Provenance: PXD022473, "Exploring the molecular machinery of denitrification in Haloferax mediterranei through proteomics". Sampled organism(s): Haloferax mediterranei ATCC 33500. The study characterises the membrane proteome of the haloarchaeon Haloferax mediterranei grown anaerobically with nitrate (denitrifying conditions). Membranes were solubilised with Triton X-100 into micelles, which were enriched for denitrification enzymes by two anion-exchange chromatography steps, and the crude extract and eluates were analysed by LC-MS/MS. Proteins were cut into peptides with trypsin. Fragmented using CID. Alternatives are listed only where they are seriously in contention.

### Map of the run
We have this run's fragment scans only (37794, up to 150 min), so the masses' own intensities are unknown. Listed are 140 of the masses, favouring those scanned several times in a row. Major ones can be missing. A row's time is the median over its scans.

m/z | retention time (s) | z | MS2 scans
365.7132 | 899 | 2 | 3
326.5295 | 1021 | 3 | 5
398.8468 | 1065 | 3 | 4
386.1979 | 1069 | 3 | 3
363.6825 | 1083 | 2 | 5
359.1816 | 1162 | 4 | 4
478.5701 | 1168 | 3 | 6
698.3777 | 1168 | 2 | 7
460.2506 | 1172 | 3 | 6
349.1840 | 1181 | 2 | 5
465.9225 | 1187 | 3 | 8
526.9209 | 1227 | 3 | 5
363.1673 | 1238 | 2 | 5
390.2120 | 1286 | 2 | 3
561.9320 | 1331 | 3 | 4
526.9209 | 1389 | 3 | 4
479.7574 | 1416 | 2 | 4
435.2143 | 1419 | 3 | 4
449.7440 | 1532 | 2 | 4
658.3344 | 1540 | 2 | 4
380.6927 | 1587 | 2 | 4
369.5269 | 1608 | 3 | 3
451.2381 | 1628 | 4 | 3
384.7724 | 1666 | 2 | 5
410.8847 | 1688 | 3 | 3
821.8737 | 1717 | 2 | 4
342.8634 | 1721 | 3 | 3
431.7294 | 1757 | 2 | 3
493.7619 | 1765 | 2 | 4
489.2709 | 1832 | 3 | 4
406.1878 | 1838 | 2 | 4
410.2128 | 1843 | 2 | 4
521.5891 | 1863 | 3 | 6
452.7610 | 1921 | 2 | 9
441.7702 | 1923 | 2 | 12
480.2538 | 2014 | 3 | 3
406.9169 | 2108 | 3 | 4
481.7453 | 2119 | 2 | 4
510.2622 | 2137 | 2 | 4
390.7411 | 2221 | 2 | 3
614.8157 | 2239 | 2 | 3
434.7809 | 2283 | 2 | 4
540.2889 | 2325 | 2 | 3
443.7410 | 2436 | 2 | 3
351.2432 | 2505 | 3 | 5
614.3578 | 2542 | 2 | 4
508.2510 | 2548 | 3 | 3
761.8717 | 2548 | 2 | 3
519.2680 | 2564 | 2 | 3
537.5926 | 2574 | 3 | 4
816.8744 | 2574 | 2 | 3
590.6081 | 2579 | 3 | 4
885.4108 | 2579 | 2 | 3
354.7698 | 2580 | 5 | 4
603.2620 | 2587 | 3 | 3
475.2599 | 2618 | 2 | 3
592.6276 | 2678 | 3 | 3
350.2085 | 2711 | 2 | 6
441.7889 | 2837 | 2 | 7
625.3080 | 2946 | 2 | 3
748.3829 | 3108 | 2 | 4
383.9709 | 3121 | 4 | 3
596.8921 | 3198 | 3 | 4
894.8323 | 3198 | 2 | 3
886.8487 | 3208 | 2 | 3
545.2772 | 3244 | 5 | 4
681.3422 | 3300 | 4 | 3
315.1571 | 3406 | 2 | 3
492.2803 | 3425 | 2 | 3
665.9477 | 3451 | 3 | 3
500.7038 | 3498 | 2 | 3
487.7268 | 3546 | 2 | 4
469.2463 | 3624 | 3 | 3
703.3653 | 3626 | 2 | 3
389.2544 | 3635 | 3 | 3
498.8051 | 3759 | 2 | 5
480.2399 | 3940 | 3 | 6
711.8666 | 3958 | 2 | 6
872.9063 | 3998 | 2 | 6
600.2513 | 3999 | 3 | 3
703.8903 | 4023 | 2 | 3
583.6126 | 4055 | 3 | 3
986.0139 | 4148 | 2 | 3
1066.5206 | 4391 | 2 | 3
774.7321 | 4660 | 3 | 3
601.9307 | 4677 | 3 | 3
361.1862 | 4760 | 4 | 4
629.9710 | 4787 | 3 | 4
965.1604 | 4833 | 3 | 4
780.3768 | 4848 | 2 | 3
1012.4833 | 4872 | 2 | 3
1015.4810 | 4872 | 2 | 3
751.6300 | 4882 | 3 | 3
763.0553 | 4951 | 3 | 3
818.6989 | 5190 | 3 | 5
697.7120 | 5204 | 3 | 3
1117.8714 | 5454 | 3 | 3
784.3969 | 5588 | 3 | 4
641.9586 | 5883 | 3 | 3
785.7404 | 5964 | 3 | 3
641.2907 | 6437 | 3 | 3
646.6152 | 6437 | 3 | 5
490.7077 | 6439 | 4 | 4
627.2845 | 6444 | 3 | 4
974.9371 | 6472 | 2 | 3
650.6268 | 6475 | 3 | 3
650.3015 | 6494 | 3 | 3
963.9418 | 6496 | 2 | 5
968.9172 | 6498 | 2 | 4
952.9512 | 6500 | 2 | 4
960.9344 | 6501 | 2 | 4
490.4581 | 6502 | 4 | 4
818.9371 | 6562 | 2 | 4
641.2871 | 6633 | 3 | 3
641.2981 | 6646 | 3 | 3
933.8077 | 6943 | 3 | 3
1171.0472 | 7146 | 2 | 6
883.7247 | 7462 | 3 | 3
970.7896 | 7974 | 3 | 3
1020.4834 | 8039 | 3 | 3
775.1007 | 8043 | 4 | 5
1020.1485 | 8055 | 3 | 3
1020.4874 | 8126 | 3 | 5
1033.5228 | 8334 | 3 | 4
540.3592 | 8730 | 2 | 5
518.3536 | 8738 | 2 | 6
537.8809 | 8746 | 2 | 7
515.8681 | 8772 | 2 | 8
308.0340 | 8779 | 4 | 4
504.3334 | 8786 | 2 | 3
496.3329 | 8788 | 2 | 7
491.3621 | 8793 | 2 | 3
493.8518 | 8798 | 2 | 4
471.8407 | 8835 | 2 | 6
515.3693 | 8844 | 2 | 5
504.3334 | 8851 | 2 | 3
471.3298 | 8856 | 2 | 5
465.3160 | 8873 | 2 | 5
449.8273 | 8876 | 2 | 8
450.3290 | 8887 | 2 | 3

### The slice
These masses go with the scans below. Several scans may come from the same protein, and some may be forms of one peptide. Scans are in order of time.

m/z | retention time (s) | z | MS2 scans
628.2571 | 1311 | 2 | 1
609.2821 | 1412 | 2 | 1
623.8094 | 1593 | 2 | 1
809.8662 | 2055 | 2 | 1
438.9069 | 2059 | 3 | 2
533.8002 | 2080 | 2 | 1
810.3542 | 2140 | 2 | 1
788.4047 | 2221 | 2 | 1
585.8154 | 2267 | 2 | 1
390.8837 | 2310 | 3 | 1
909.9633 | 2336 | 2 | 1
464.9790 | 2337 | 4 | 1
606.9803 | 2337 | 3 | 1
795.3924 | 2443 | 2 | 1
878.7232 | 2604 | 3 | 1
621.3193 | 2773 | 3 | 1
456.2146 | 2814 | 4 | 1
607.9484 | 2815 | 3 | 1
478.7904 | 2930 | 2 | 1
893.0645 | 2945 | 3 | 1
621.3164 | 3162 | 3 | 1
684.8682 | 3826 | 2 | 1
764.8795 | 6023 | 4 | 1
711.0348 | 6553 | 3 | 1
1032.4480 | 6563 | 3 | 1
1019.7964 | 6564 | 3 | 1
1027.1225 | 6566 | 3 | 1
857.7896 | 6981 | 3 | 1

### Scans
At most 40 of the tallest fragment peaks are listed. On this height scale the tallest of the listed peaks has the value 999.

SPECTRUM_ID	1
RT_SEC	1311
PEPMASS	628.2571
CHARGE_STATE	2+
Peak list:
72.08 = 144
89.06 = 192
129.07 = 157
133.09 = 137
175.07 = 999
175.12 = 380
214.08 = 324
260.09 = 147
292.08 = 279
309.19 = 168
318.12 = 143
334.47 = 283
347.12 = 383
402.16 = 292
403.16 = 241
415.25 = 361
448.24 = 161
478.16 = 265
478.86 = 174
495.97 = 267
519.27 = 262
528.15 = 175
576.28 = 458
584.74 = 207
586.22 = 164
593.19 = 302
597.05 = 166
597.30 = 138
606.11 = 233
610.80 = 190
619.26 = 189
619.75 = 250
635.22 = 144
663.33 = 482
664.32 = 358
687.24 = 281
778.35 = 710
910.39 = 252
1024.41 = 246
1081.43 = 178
What it could be:
  SSGDMDGSAAAMR | 99%
Protein: Superoxide dismutase (sodA, I3RA82)
Marked peaks:
b2 175.07
y1 175.12
b3-H2O 214.08
int SGD 260.09
b4 347.12
y4 448.24
b5 478.16
y5 519.27
y12^2+ 584.74
b6 593.19
precursor-H2O^2+ 619.26
precursor-NH3^2+ 619.75
y7 663.33
y8 778.35
y10 1024.41
y11 1081.43

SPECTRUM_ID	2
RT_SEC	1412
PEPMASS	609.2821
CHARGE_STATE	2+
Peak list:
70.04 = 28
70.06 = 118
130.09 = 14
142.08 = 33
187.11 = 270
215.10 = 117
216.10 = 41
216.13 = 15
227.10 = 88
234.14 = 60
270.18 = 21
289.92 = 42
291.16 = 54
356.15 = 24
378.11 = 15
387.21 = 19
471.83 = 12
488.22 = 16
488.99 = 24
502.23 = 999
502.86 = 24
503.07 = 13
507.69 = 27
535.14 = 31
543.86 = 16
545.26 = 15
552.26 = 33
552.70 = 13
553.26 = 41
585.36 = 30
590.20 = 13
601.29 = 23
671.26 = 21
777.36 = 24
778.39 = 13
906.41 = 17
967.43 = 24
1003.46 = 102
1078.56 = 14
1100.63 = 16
What it could be:
  DVPEEEEVGSK | 90%
Protein: Uncharacterized protein (BM92_12045, M0IRM1)
Marked peaks:
imm(P) 70.06
y1-NH3 130.09
a2 187.11
b2 215.10
y2-H2O 216.13
int PE 227.10
y2 234.14
int PEE 356.15
y9^2+ 502.23
y7 777.36
y8 906.41
y9 1003.46

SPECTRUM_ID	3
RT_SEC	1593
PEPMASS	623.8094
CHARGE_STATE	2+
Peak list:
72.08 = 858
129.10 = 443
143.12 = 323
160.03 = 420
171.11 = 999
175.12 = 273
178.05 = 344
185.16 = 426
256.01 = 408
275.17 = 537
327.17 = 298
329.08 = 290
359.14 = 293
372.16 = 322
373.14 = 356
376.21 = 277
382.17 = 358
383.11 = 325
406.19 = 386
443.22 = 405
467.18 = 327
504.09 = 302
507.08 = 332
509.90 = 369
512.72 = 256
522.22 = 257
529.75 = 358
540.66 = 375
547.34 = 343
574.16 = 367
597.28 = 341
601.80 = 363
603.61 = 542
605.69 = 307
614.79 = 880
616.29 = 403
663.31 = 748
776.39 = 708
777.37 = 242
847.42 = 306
What it could be:
  AVNDALESANSR | 90%
Protein: RNB domain-containing ribonuclease (vacB, I3R1H9)
Marked peaks:
imm(V) 72.08
a2 143.12
b2 171.11
y1 175.12
b4-H2O 382.17
y10-H2O^2+ 529.75
precursor-H2O^2+ 614.79
y6 663.31
y7 776.39
y8 847.42

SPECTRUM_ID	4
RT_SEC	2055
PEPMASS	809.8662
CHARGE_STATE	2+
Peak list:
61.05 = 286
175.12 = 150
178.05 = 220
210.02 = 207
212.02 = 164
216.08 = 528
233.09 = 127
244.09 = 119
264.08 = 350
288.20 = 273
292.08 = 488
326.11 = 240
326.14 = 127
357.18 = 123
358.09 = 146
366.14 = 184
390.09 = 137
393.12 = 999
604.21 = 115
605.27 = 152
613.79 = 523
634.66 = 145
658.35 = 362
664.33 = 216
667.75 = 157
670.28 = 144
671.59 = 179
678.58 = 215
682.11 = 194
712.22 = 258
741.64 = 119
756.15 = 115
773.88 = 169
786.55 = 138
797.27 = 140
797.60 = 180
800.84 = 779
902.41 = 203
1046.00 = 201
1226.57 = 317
What it could be:
  C(cam)MTPNGGGGEPTGDLR | 90%
Protein: Superoxide dismutase (sodA, I3RA82)
Marked peaks:
y1 175.12
int MT 233.09
int GGE 244.09
a2 264.08
y2 288.20
b2 292.08
int PNGG 326.14
b3 393.12
b5 604.21
y13-NH3^2+ 605.27
y13^2+ 613.79
y6 658.35
precursor-H2O^2+ 800.84
y13 1226.57

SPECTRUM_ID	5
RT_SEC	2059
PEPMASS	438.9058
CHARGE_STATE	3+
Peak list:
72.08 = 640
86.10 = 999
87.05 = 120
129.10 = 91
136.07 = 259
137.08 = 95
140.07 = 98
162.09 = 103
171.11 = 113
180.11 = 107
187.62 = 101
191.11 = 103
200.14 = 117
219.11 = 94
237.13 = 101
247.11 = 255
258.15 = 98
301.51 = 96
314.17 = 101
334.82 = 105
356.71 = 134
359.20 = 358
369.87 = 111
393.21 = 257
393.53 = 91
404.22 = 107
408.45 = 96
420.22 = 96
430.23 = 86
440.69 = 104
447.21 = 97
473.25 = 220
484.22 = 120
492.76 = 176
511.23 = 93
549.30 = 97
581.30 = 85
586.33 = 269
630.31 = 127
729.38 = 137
What it could be:
  KEDGSLVLNPSR | 90%
Protein: RNB domain-containing ribonuclease (vacB, I3R1H9)
Marked peaks:
imm(V) 72.08
imm(L/I) 86.10
imm(N) 87.05
y3^2+ 180.11
y3 359.20
y4 473.25
y5 586.33
b6 630.31
b7 729.38

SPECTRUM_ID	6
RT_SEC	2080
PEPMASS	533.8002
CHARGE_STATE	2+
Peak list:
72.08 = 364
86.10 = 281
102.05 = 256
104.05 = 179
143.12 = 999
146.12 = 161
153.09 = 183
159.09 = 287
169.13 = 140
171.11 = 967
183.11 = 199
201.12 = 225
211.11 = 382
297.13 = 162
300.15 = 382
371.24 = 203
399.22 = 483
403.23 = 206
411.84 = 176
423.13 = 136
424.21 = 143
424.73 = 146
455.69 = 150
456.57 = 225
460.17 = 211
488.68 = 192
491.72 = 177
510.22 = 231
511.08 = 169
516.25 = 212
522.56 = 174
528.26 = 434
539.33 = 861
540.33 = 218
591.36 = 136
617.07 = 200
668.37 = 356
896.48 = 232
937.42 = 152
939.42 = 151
What it could be:
  AVEVEPAPVR | 99%
Protein: UPF0179 protein HFX_2840 (HFX_2840, I3R8F1)
Marked peaks:
imm(V) 72.08
imm(E) 102.05
a2 143.12
b2 171.11
b3 300.15
y3 371.24
b4 399.22
b5 528.26
y5 539.33
y6 668.37
y8 896.48

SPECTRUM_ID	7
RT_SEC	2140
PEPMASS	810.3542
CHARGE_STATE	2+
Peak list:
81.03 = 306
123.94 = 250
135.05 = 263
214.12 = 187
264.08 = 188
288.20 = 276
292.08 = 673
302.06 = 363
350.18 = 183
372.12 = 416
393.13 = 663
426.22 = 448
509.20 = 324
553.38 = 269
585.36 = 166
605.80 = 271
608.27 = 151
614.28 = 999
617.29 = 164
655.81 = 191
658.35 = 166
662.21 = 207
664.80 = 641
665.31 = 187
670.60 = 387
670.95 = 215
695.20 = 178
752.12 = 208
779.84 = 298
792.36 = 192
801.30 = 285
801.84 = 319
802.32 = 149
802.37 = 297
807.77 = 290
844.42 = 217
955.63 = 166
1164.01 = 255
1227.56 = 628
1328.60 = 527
What it could be:
  C(cam)MTPN(deam)GGGGEPTGDLR | 35%
Protein: Superoxide dismutase (sodA, I3RA82), if the peptide is right
Marked peaks:
a2 264.08
y2 288.20
b2 292.08
b3 393.13
y13^2+ 614.28
y14-H2O^2+ 655.81
y6 658.35
b6 662.21
y14^2+ 664.80
precursor-NH3^2+ 801.84
y8 844.42
y13 1227.56
y14 1328.60

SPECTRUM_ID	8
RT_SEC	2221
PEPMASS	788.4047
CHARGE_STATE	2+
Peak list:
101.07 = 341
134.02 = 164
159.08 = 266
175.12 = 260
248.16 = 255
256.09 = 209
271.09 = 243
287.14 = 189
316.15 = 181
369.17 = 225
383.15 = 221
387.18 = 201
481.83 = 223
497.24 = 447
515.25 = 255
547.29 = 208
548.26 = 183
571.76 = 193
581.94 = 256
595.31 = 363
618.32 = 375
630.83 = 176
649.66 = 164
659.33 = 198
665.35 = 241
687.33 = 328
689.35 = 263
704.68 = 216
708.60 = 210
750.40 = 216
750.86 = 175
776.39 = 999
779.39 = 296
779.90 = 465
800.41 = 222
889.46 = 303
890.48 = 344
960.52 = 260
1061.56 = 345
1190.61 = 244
What it could be:
  LDSAQTAISAAGGANTK | 99%
Protein: Uncharacterized protein (BM92_12045, M0IRM1)
Marked peaks:
imm(Q) 101.07
int SA 159.08
y2 248.16
b3 316.15
b4-H2O 369.17
b4 387.18
b5-H2O 497.24
b5 515.25
y6 547.29
y13^2+ 595.31
y7 618.32
y14^2+ 630.83
a7 659.33
y15-H2O^2+ 665.35
b7 687.33
y8 689.35
y9 776.39
precursor-H2O^2+ 779.39
precursor-NH3^2+ 779.90
b8 800.41
y10 889.46
y11 960.52
y12 1061.56

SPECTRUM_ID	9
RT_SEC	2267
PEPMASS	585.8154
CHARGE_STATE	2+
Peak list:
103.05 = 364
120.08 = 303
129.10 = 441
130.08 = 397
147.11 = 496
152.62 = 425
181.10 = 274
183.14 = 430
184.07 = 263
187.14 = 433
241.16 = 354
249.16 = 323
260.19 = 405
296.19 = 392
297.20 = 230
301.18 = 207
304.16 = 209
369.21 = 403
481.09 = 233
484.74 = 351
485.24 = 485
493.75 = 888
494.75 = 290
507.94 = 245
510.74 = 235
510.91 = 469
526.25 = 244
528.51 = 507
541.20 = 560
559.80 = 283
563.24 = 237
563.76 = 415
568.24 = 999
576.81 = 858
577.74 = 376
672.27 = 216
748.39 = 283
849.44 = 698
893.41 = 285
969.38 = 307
What it could be:
  LAHTVEMEIK | 99%
Protein: RNB domain-containing ribonuclease (vacB, I3R1H9)
Marked peaks:
y1-NH3 130.08
y1 147.11
y2 260.19
y8-H2O^2+ 484.74
y8-NH3^2+ 485.24
y8^2+ 493.75
precursor-H2O^2+ 576.81
y6 748.39
y7 849.44
b8-H2O 893.41

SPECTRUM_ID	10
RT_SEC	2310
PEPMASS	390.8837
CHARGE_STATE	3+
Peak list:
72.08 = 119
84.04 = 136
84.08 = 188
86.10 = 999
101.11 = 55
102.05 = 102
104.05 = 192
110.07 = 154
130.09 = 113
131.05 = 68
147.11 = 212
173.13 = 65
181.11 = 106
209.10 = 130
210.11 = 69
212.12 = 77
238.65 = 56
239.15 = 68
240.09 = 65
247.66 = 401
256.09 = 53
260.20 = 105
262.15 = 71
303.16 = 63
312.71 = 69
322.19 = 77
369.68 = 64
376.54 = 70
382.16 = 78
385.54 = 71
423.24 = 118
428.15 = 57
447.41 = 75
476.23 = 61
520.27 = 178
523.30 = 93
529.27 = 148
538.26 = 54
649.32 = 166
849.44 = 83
The same neutral mass as scan 9, at another charge. The peaks in common include scan 9's y1, y2 and y7.
What it could be:
  LAHTVEMEIK | 90%
Protein: RNB domain-containing ribonuclease (vacB, I3R1H9)
Marked peaks:
imm(V) 72.08
imm(E-H2O) 84.04
imm(K-NH3) 84.08
imm(L/I) 86.10
imm(K) 101.11
imm(E) 102.05
imm(M) 104.05
imm(H) 110.07
y1-NH3 130.09
y1 147.11
int AH-CO 181.11
int AH 209.10
b4^2+ 212.12
y2 260.20
b3 322.19
b4 423.24
y4 520.27
y9^2+ 529.27
y5 649.32
y7 849.44

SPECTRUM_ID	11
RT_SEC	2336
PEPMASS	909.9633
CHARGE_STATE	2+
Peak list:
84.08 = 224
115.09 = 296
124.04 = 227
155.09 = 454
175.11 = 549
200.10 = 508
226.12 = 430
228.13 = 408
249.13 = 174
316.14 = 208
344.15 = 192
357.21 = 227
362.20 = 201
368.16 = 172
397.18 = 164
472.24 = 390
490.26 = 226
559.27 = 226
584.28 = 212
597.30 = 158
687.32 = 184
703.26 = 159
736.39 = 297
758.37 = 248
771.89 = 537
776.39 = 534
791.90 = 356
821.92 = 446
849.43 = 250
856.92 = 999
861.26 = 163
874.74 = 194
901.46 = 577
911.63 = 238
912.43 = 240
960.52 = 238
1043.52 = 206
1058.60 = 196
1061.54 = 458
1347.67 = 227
Against scan 8, this peptide measures about 243.12 Da heavier. Shared peaks include that scan's y9, y11 and y12. Moved by the same mass: that scan's b3 to 559.27 (b5 here), b5 to 758.37 (b7 here), b8 to 1043.52 (b10 here).
What it could be:
  DKLDSAQTAISAAGGANTK | 90%
Protein: Uncharacterized protein (BM92_12045, M0IRM1)
Marked peaks:
int AAG 200.10
b2-H2O 226.12
b3 357.21
y3 362.20
b4 472.24
y5 490.26
b5 559.27
b7 758.37
y9 776.39
precursor-NH3^2+ 901.46
b9-H2O 912.43
y11 960.52
b10 1043.52
y12 1061.54
y15 1347.67

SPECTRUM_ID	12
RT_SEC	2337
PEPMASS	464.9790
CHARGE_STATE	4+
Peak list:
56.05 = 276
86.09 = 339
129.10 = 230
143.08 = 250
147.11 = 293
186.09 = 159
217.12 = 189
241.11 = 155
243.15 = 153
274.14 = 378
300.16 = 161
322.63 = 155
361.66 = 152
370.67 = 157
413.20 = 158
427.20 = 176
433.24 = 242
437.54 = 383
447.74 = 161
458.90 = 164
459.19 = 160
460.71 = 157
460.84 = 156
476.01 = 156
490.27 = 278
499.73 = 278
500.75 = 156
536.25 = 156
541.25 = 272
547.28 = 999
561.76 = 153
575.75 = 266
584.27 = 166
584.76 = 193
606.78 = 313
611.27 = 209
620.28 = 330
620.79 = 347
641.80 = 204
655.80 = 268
What it could be: none found

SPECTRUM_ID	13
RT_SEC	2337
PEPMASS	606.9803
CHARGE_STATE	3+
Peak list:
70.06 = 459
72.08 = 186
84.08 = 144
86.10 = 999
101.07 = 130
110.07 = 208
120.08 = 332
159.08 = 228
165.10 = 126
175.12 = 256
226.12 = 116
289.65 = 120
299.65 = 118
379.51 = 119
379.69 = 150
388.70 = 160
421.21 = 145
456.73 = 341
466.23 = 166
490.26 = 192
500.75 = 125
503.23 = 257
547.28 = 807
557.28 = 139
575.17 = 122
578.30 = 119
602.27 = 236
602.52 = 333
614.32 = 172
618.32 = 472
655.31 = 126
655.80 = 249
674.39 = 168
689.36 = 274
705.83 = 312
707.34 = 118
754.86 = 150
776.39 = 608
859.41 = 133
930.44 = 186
Against scan 8, the neutral mass is about 243.12 Da heavier. Recurring here: that scan's y6, y7, y8 and y9. Moved by the same mass: scan 8's b7 to 930.44 (b9 here).
What it could be:
  DKLDSAQTAISAAGGANTK | 90%
Protein: Uncharacterized protein (BM92_12045, M0IRM1)
Marked peaks:
imm(L/I) 86.10
int SA 159.08
b2-H2O 226.12
b7^2+ 379.69
y9^2+ 388.70
b8-H2O^2+ 421.21
b9-H2O^2+ 456.73
y5 490.26
y6 547.28
b11-NH3^2+ 557.28
y7 618.32
y8 689.36
y9 776.39
b8 859.41
b9 930.44

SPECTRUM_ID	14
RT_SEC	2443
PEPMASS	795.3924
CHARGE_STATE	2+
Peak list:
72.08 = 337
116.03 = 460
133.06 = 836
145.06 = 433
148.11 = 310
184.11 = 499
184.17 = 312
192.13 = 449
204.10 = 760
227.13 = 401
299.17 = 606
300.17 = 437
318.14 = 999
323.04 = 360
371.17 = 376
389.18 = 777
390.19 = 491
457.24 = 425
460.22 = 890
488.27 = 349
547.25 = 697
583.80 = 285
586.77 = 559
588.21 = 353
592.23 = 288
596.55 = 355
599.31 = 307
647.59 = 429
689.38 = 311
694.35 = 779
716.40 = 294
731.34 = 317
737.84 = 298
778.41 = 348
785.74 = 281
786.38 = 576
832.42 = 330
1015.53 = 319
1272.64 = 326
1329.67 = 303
Relative to scan 13, the neutral mass is about 229.15 Da lighter. Shifted by that mass: that scan's y6 to 318.14 (y4 here), y7 to 389.18 (y5 here), y8 to 460.22 (y6 here), y9 to 547.25 (y7 here).
What it could be:
  DKLDSAQTAISAAGGAN | 99%
Protein: Uncharacterized protein (BM92_12045, M0IRM1)
Marked peaks:
y1-NH3 116.03
y1 133.06
y2 204.10
y4 318.14
y5 389.18
y6 460.22
y7 547.25
precursor-H2O^2+ 786.38
y10 832.42
b13 1272.64
b14 1329.67

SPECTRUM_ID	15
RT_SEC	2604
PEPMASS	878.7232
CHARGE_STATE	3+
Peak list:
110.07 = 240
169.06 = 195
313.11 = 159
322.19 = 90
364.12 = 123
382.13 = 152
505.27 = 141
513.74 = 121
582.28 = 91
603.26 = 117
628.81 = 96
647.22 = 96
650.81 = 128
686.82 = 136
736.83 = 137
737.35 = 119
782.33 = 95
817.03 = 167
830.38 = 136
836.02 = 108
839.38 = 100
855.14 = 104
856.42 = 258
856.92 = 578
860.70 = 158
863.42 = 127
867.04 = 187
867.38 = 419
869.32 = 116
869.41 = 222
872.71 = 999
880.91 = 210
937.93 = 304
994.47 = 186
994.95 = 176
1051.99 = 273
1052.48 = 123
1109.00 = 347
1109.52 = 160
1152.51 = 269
What it could be:
  EGGSSNDIDTWTAHHYTQESAATR | 90%
Protein: Uncharacterized protein (BM92_12045, M0IRM1)
Marked peaks:
imm(H) 110.07
b2-H2O 169.06
b4-H2O 313.11
y5 505.27
y9^2+ 513.74
y10^2+ 582.28
b7 647.22
y11^2+ 650.81
y13^2+ 736.83
y8 863.42
precursor-H2O^3+ 872.71
y16^2+ 937.93
y17^2+ 994.47
y18^2+ 1051.99
y19^2+ 1109.00
y20^2+ 1152.51

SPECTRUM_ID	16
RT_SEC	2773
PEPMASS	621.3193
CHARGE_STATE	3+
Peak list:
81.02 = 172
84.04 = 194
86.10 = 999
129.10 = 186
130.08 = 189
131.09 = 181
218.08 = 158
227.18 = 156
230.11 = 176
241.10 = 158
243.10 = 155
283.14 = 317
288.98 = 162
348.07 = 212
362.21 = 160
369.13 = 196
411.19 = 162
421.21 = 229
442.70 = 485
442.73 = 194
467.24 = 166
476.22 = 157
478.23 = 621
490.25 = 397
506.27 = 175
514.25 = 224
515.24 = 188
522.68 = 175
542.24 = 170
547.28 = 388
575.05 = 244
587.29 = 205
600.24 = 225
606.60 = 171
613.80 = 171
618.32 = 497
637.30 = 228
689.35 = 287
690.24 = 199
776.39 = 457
What it could be:
  DK(carb)LDSAQTAISAAGGANTK | 40%
Protein: Uncharacterized protein (BM92_12045, M0IRM1), if the peptide is right
Marked peaks:
imm(Q-NH3) 84.04
imm(L/I) 86.10
y1-H2O 129.10
y3 362.21
b8-H2O^2+ 442.70
b9-H2O^2+ 478.23
b4 515.24
y6 547.28
b11^2+ 587.29
b12-H2O^2+ 613.80
y7 618.32
y8 689.35
y9 776.39

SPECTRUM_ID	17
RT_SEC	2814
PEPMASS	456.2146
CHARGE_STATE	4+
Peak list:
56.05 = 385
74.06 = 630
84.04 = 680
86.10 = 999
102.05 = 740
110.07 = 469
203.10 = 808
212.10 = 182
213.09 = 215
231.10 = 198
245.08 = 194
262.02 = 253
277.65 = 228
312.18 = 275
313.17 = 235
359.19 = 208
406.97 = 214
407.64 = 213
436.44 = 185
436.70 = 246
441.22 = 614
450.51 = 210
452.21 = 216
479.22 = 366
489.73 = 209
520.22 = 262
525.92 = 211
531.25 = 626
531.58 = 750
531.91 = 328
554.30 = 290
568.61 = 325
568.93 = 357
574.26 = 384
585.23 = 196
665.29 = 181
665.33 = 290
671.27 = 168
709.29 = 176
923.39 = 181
What it could be:
  TEGVHEEIEDELEHR | 90%
Protein: RNB domain-containing ribonuclease (vacB, I3R1H9)
Marked peaks:
a1 74.06
imm(E-H2O) 84.04
imm(L/I) 86.10
imm(E) 102.05
imm(H) 110.07
a2 203.10
y3-H2O^2+ 212.10
b2-H2O 213.09
b2 231.10
int ED 245.08
y4^2+ 277.65
y2 312.18
y3 441.22
y11^3+ 479.22
y13^3+ 531.25
y13^3+ isotope 531.58
y4 554.30
y14^3+ 574.26
y5-H2O 665.33

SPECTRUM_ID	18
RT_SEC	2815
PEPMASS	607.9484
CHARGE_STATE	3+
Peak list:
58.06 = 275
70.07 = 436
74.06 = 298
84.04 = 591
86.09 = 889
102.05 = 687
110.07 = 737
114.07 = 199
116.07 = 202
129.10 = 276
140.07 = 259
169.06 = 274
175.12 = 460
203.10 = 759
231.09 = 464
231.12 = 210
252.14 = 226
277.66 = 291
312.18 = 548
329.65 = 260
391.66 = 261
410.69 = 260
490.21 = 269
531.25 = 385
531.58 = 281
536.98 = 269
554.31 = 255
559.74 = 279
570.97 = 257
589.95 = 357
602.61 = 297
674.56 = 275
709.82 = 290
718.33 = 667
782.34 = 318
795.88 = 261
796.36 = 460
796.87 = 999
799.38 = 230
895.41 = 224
The same neutral mass as scan 17, in a different charge state and at about the same time. Recurring here: scan 17's b2, y2, y4 and y4^2+.
What it could be:
  TEGVHEEIEDELEHR | 99%
Protein: RNB domain-containing ribonuclease (vacB, I3R1H9)
Marked peaks:
imm(E-H2O) 84.04
imm(L/I) 86.09
imm(E) 102.05
imm(H) 110.07
y1 175.12
b2 231.09
y4^2+ 277.66
y2 312.18
y4 554.31
y11-NH3^2+ 709.82
y11^2+ 718.33
b7 782.34
y13^2+ 796.36
b8 895.41

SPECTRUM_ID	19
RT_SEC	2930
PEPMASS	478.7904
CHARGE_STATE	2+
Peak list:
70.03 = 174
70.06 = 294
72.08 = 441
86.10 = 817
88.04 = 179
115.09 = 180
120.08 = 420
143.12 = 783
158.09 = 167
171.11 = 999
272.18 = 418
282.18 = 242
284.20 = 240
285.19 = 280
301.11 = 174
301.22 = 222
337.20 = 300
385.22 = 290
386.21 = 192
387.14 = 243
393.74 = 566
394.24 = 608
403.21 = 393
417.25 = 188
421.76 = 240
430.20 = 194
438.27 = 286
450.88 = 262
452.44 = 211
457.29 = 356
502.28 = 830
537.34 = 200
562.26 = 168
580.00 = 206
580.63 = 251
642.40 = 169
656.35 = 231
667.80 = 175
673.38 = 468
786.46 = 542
What it could be:
  AVLK(carb)VMPR | 90%
Protein: RNB domain-containing ribonuclease (vacB, I3R1H9)
Marked peaks:
imm(P) 70.06
imm(V) 72.08
imm(L/I) 86.10
a2 143.12
y1-NH3 158.09
b2 171.11
y2 272.18
b3 284.20
int LK(carb) 285.19
y5^2+ 337.20
y6-NH3^2+ 385.22
y6^2+ 393.74
y3 403.21
b4-NH3 438.27
y4 502.28
b5-NH3 537.34
y5-NH3 656.35
y5 673.38
y6 786.46

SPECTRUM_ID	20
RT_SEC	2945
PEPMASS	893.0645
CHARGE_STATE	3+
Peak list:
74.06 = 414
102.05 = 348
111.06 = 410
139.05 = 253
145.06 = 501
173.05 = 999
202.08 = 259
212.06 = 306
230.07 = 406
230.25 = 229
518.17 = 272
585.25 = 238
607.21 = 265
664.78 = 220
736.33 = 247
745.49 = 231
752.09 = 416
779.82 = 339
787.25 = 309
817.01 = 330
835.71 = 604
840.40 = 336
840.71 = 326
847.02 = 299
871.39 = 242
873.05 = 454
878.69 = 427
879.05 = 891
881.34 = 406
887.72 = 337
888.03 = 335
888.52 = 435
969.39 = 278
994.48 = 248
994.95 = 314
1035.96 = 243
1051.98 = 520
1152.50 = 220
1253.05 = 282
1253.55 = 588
What it could be:
  (carb)-EGGSSNDIDTWTAHHYTQESAATR | 25%
Protein: Uncharacterized protein (BM92_12045, M0IRM1), if the peptide is right
Marked peaks:
imm(T) 74.06
imm(E) 102.05
b1 173.05
a2 202.08
b2-H2O 212.06
y23^3+ 835.71
y17^2+ 994.48
y18^2+ 1051.98
y20^2+ 1152.50
y23^2+ 1253.05
y23^2+ isotope 1253.55

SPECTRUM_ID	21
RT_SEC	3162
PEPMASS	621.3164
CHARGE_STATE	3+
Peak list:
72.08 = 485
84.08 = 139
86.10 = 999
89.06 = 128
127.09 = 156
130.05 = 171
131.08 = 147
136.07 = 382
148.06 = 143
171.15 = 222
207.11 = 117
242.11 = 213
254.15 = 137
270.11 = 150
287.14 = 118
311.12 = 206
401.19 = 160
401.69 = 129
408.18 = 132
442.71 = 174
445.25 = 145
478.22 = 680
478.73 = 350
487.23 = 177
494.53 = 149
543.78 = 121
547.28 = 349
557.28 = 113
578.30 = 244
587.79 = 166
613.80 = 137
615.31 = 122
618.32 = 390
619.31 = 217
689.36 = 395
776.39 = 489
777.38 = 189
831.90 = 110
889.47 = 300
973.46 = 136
What it could be:
  DK(carb)LDSAQTAISAAGGANTK | 35%
  (carb)-DKLDSAQTAISAAGGANTK | 5%
The site of the modification is ambiguous.
Protein: Uncharacterized protein (BM92_12045, M0IRM1), if the peptide is right
Marked peaks under the best match:
imm(K-NH3) 84.08
imm(L/I) 86.10
b2-NH3 270.11
b2 287.14
b7^2+ 401.19
b8-H2O^2+ 442.71
y10^2+ 445.25
b9-H2O^2+ 478.22
b9^2+ 487.23
b10^2+ 543.78
y6 547.28
b11-H2O^2+ 578.30
b12-H2O^2+ 613.80
precursor-H2O^3+ 615.31
y7 618.32
y8 689.36
y9 776.39
y10 889.47
b9 973.46

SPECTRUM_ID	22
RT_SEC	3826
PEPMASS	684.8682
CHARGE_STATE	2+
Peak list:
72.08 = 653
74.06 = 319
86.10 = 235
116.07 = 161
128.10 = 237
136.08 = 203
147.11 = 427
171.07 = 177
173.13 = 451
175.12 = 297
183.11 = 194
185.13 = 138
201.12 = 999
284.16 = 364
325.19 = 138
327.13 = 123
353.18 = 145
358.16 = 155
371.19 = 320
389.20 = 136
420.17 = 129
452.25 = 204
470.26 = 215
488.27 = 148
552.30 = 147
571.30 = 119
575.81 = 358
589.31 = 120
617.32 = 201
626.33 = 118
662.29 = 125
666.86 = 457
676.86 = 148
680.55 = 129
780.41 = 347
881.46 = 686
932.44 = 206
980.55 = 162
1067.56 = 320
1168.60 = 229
What it could be:
  VTTSVTLDELYK | 99%
Protein: Uncharacterized protein (BM92_12045, M0IRM1)
Marked peaks:
imm(V) 72.08
imm(T) 74.06
imm(L/I) 86.10
imm(Y) 136.08
y1 147.11
a2 173.13
b2-H2O 183.11
b2 201.12
b3-H2O 284.16
int LDE 358.16
b4-H2O 371.19
b4 389.20
b5-H2O 470.26
b5 488.27
y4 552.30
b6-H2O 571.30
y10-H2O^2+ 575.81
b6 589.31
y11-H2O^2+ 626.33
y6 780.41
y7 881.46
y8 980.55
y9 1067.56
y10 1168.60

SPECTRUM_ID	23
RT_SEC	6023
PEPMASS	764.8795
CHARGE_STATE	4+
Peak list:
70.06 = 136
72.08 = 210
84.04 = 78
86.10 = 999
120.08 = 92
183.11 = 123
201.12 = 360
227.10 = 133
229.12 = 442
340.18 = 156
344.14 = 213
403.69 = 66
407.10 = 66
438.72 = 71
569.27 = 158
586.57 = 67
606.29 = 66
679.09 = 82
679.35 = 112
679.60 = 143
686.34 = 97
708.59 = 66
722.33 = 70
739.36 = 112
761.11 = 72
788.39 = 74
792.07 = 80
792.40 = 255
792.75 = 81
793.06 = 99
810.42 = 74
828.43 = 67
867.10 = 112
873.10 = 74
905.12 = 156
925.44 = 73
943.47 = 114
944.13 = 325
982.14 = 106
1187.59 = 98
What it could be:
  LDDPELPLHEENALVFDLADQLHEQR | 90%
Protein: RNB domain-containing ribonuclease (vacB, I3R1H9)
Marked peaks:
imm(P) 70.06
imm(V) 72.08
imm(E-H2O) 84.04
imm(L/I) 86.10
imm(F) 120.08
a2 201.12
int PE 227.10
b2 229.12
int PEL 340.18
b3 344.14
y4 569.27
y23^4+ 679.09
y11^2+ 686.34
y20^3+ 792.07
y13^2+ 792.40
y6 810.42
y23^3+ 905.12
y7 925.44
y24^3+ 943.47
y20^2+ 1187.59

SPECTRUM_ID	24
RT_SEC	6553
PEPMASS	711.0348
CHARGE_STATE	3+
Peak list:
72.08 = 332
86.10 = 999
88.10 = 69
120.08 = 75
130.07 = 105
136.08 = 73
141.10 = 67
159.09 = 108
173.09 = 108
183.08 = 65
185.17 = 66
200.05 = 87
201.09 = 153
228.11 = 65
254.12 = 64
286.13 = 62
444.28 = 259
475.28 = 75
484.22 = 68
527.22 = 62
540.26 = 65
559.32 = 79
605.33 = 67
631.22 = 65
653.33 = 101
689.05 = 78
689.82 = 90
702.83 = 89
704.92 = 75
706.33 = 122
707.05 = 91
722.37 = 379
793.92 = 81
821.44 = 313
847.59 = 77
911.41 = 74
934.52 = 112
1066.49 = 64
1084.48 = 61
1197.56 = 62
What it could be:
  EAASWPAGGWALLVYDPVTK | 90%
Protein: Superoxide dismutase (sodA, I3RA82)
Marked peaks:
imm(V) 72.08
imm(L/I) 86.10
imm(Y) 136.08
imm(W) 159.09
b2-H2O 183.08
b2 201.09
b3-H2O 254.12
y4 444.28
b5-H2O 527.22
int PAGGWA 540.26
y5 559.32
y6 722.37
y15^2+ 793.92
y7 821.44
y8 934.52
b11-H2O 1066.49
b11 1084.48
b12 1197.56

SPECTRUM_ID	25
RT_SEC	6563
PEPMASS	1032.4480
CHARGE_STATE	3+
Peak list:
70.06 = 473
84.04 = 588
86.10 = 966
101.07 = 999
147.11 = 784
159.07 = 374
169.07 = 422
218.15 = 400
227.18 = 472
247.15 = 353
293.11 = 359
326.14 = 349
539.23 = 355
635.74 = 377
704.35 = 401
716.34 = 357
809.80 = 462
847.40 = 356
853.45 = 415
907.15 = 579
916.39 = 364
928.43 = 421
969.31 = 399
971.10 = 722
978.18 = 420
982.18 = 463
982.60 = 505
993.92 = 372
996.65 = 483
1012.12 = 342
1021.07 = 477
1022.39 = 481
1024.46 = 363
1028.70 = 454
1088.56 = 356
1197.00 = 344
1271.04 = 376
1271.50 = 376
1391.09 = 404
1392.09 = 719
What it could be:
  DAQNQFDNAVEAFEGGEFGLASNLAEDAK plus a calcium ion in place of two protons (+37.947 Da), site not determined | 40%
Protein: Uncharacterized protein (BM92_12045, M0IRM1), if the peptide is right
Marked peaks:
imm(L/I) 86.10
imm(Q) 101.07
y1 147.11
a2 159.07
y2 218.15
b5-H2O 539.23
y8 847.40
y11 1088.56
y26^2+ 1391.09

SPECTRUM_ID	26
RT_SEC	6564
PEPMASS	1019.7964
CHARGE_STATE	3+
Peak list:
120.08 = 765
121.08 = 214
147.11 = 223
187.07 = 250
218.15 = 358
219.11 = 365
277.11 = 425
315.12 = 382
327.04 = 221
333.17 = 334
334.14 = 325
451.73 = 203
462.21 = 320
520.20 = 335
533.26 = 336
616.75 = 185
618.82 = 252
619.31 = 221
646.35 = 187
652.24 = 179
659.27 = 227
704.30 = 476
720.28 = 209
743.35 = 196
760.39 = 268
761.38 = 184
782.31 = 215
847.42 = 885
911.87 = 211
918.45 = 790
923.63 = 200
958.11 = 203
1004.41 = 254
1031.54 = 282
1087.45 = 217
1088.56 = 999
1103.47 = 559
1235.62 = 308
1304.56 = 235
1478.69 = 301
What it could be:
  DAQNQFDNAVEAFEGGEFGLASNLAEDAK | 99%
Protein: Uncharacterized protein (BM92_12045, M0IRM1)
Marked peaks:
imm(F) 120.08
imm(F) isotope 121.08
y1 147.11
b2 187.07
y2 218.15
int AF 219.11
b3 315.12
y3 333.17
y5 533.26
y6 646.35
b6 704.30
y7-NH3 743.35
y7 760.39
y8 847.42
y9 918.45
b9 1004.41
y10 1031.54
y11 1088.56
b10 1103.47
y12 1235.62
y15 1478.69

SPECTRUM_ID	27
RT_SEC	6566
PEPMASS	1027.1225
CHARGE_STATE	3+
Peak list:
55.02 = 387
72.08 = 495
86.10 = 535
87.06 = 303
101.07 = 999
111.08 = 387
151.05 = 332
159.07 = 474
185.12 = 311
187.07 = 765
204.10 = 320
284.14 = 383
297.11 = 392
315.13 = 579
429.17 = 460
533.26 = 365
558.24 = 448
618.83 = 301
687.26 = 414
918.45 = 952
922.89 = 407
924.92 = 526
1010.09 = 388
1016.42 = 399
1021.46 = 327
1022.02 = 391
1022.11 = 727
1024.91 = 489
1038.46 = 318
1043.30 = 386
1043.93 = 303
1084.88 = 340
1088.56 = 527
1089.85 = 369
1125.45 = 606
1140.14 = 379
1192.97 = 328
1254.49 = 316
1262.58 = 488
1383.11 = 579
What it could be:
  DAQNQFDNAVEAFEGGEFGLASNLAEDAK plus a sodium ion in place of a proton (+21.982 Da), site not determined | 40%
Protein: Uncharacterized protein (BM92_12045, M0IRM1), if the peptide is right
Marked peaks:
imm(V) 72.08
imm(L/I) 86.10
imm(N) 87.06
imm(Q) 101.07
b2 187.07
b3-H2O 297.11
b3 315.13
b4 429.17
y5 533.26
y9 918.45
precursor-NH3^3+ 1021.46
y11 1088.56
b11 1254.49
y26^2+ 1383.11

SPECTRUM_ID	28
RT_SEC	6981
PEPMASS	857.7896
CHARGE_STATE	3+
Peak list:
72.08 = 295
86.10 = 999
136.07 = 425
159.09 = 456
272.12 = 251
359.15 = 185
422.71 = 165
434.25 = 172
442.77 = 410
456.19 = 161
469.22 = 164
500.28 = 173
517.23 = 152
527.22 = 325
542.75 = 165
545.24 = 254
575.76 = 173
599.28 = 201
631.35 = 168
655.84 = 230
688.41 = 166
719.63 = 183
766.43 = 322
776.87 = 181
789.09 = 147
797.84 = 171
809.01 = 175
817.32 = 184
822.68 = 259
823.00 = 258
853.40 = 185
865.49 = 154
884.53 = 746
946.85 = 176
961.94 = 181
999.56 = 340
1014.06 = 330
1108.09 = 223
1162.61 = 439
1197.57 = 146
What it could be:
  EAASWPAGGWALLVYDPVTK(carb)QLR | 40%
Protein: Superoxide dismutase (sodA, I3RA82), if the peptide is right
Marked peaks:
imm(V) 72.08
imm(L/I) 86.10
imm(Y) 136.07
imm(W) 159.09
b3 272.12
b4 359.15
y7-NH3^2+ 434.25
y7^2+ 442.77
int PAGGW 469.22
y8^2+ 500.28
b5-H2O 527.22
b5 545.24
y10^2+ 631.35
y5 688.41
y7 884.53
y8 999.56
y18^2+ 1014.06
y9 1162.61
b12 1197.57

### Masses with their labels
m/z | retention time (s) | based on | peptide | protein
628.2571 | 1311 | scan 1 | SSGDMDGSAAAMR | sodA
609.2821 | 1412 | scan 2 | DVPEEEEVGSK | Uncharacterized protein (M0IRM1)
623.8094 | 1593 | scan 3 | AVNDALESANSR | vacB
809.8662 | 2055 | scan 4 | C(cam)MTPNGGGGEPTGDLR | sodA
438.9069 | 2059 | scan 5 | KEDGSLVLNPSR | vacB
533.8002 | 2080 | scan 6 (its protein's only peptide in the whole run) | AVEVEPAPVR | UPF0179 protein HFX_2840 (I3R8F1) (rests on one peptide)
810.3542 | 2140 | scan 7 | C(cam)MTPN(deam)GGGGEPTGDLR (only a guess) | sodA, if the peptide is right
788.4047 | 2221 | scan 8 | LDSAQTAISAAGGANTK | Uncharacterized protein (M0IRM1)
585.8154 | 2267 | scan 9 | LAHTVEMEIK | vacB
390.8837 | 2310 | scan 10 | LAHTVEMEIK | vacB
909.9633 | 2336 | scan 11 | DKLDSAQTAISAAGGANTK | Uncharacterized protein (M0IRM1)
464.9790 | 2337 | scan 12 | unassigned | -
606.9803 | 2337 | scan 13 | DKLDSAQTAISAAGGANTK | Uncharacterized protein (M0IRM1)
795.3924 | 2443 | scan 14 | DKLDSAQTAISAAGGAN | Uncharacterized protein (M0IRM1)
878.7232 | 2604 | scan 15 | EGGSSNDIDTWTAHHYTQESAATR | Uncharacterized protein (M0IRM1)
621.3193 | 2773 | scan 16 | DK(carb)LDSAQTAISAAGGANTK (only a guess) | Uncharacterized protein (M0IRM1), if the peptide is right
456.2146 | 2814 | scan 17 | TEGVHEEIEDELEHR | vacB
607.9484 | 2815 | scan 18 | TEGVHEEIEDELEHR | vacB
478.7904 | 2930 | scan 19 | AVLK(carb)VMPR | vacB
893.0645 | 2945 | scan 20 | (carb)-EGGSSNDIDTWTAHHYTQESAATR (only a guess) | Uncharacterized protein (M0IRM1), if the peptide is right
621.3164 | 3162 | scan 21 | DK(carb)LDSAQTAISAAGGANTK (only a guess) | Uncharacterized protein (M0IRM1), if the peptide is right
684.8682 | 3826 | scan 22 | VTTSVTLDELYK | Uncharacterized protein (M0IRM1)
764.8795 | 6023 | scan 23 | LDDPELPLHEENALVFDLADQLHEQR | vacB
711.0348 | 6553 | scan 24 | EAASWPAGGWALLVYDPVTK | sodA
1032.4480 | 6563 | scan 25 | DAQNQFDNAVEAFEGGEFGLASNLAEDAK and a calcium ion in place of two protons (+37.947 Da), position not fixed by the fragments (only a guess) | Uncharacterized protein (M0IRM1), if the peptide is right
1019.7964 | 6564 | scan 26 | DAQNQFDNAVEAFEGGEFGLASNLAEDAK | Uncharacterized protein (M0IRM1)
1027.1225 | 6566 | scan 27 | DAQNQFDNAVEAFEGGEFGLASNLAEDAK, carrying a sodium ion in place of a proton (+21.982 Da) at an undetermined site (only a guess) | Uncharacterized protein (M0IRM1), if the peptide is right
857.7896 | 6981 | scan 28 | EAASWPAGGWALLVYDPVTK(carb)QLR (only a guess) | sodA, if the peptide is right

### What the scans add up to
- Scans 1, 4 and 24: 3 peptides of Superoxide dismutase (sodA, I3RA82). These scans cover residues 55-67, 85-100 and 119-138 of its 206 residues. Scans 7 and 28 may belong here too.
- Scans 2, 8, 11, 13, 14, 15, 22 and 26: 7 peptides of Uncharacterized protein (BM92_12045, M0IRM1). These scans cover residues 36-58 and 146-217 of its 264 residues. Scans 16, 20, 21, 25 and 27 may belong here too.
- Scans 3, 5, 9, 10, 17, 18, 19 and 23: 6 peptides of RNB domain-containing ribonuclease (vacB, I3R1H9). These scans cover residues 57-71, 161-170, 201-238, 307-318 and 326-333 of its 439 residues.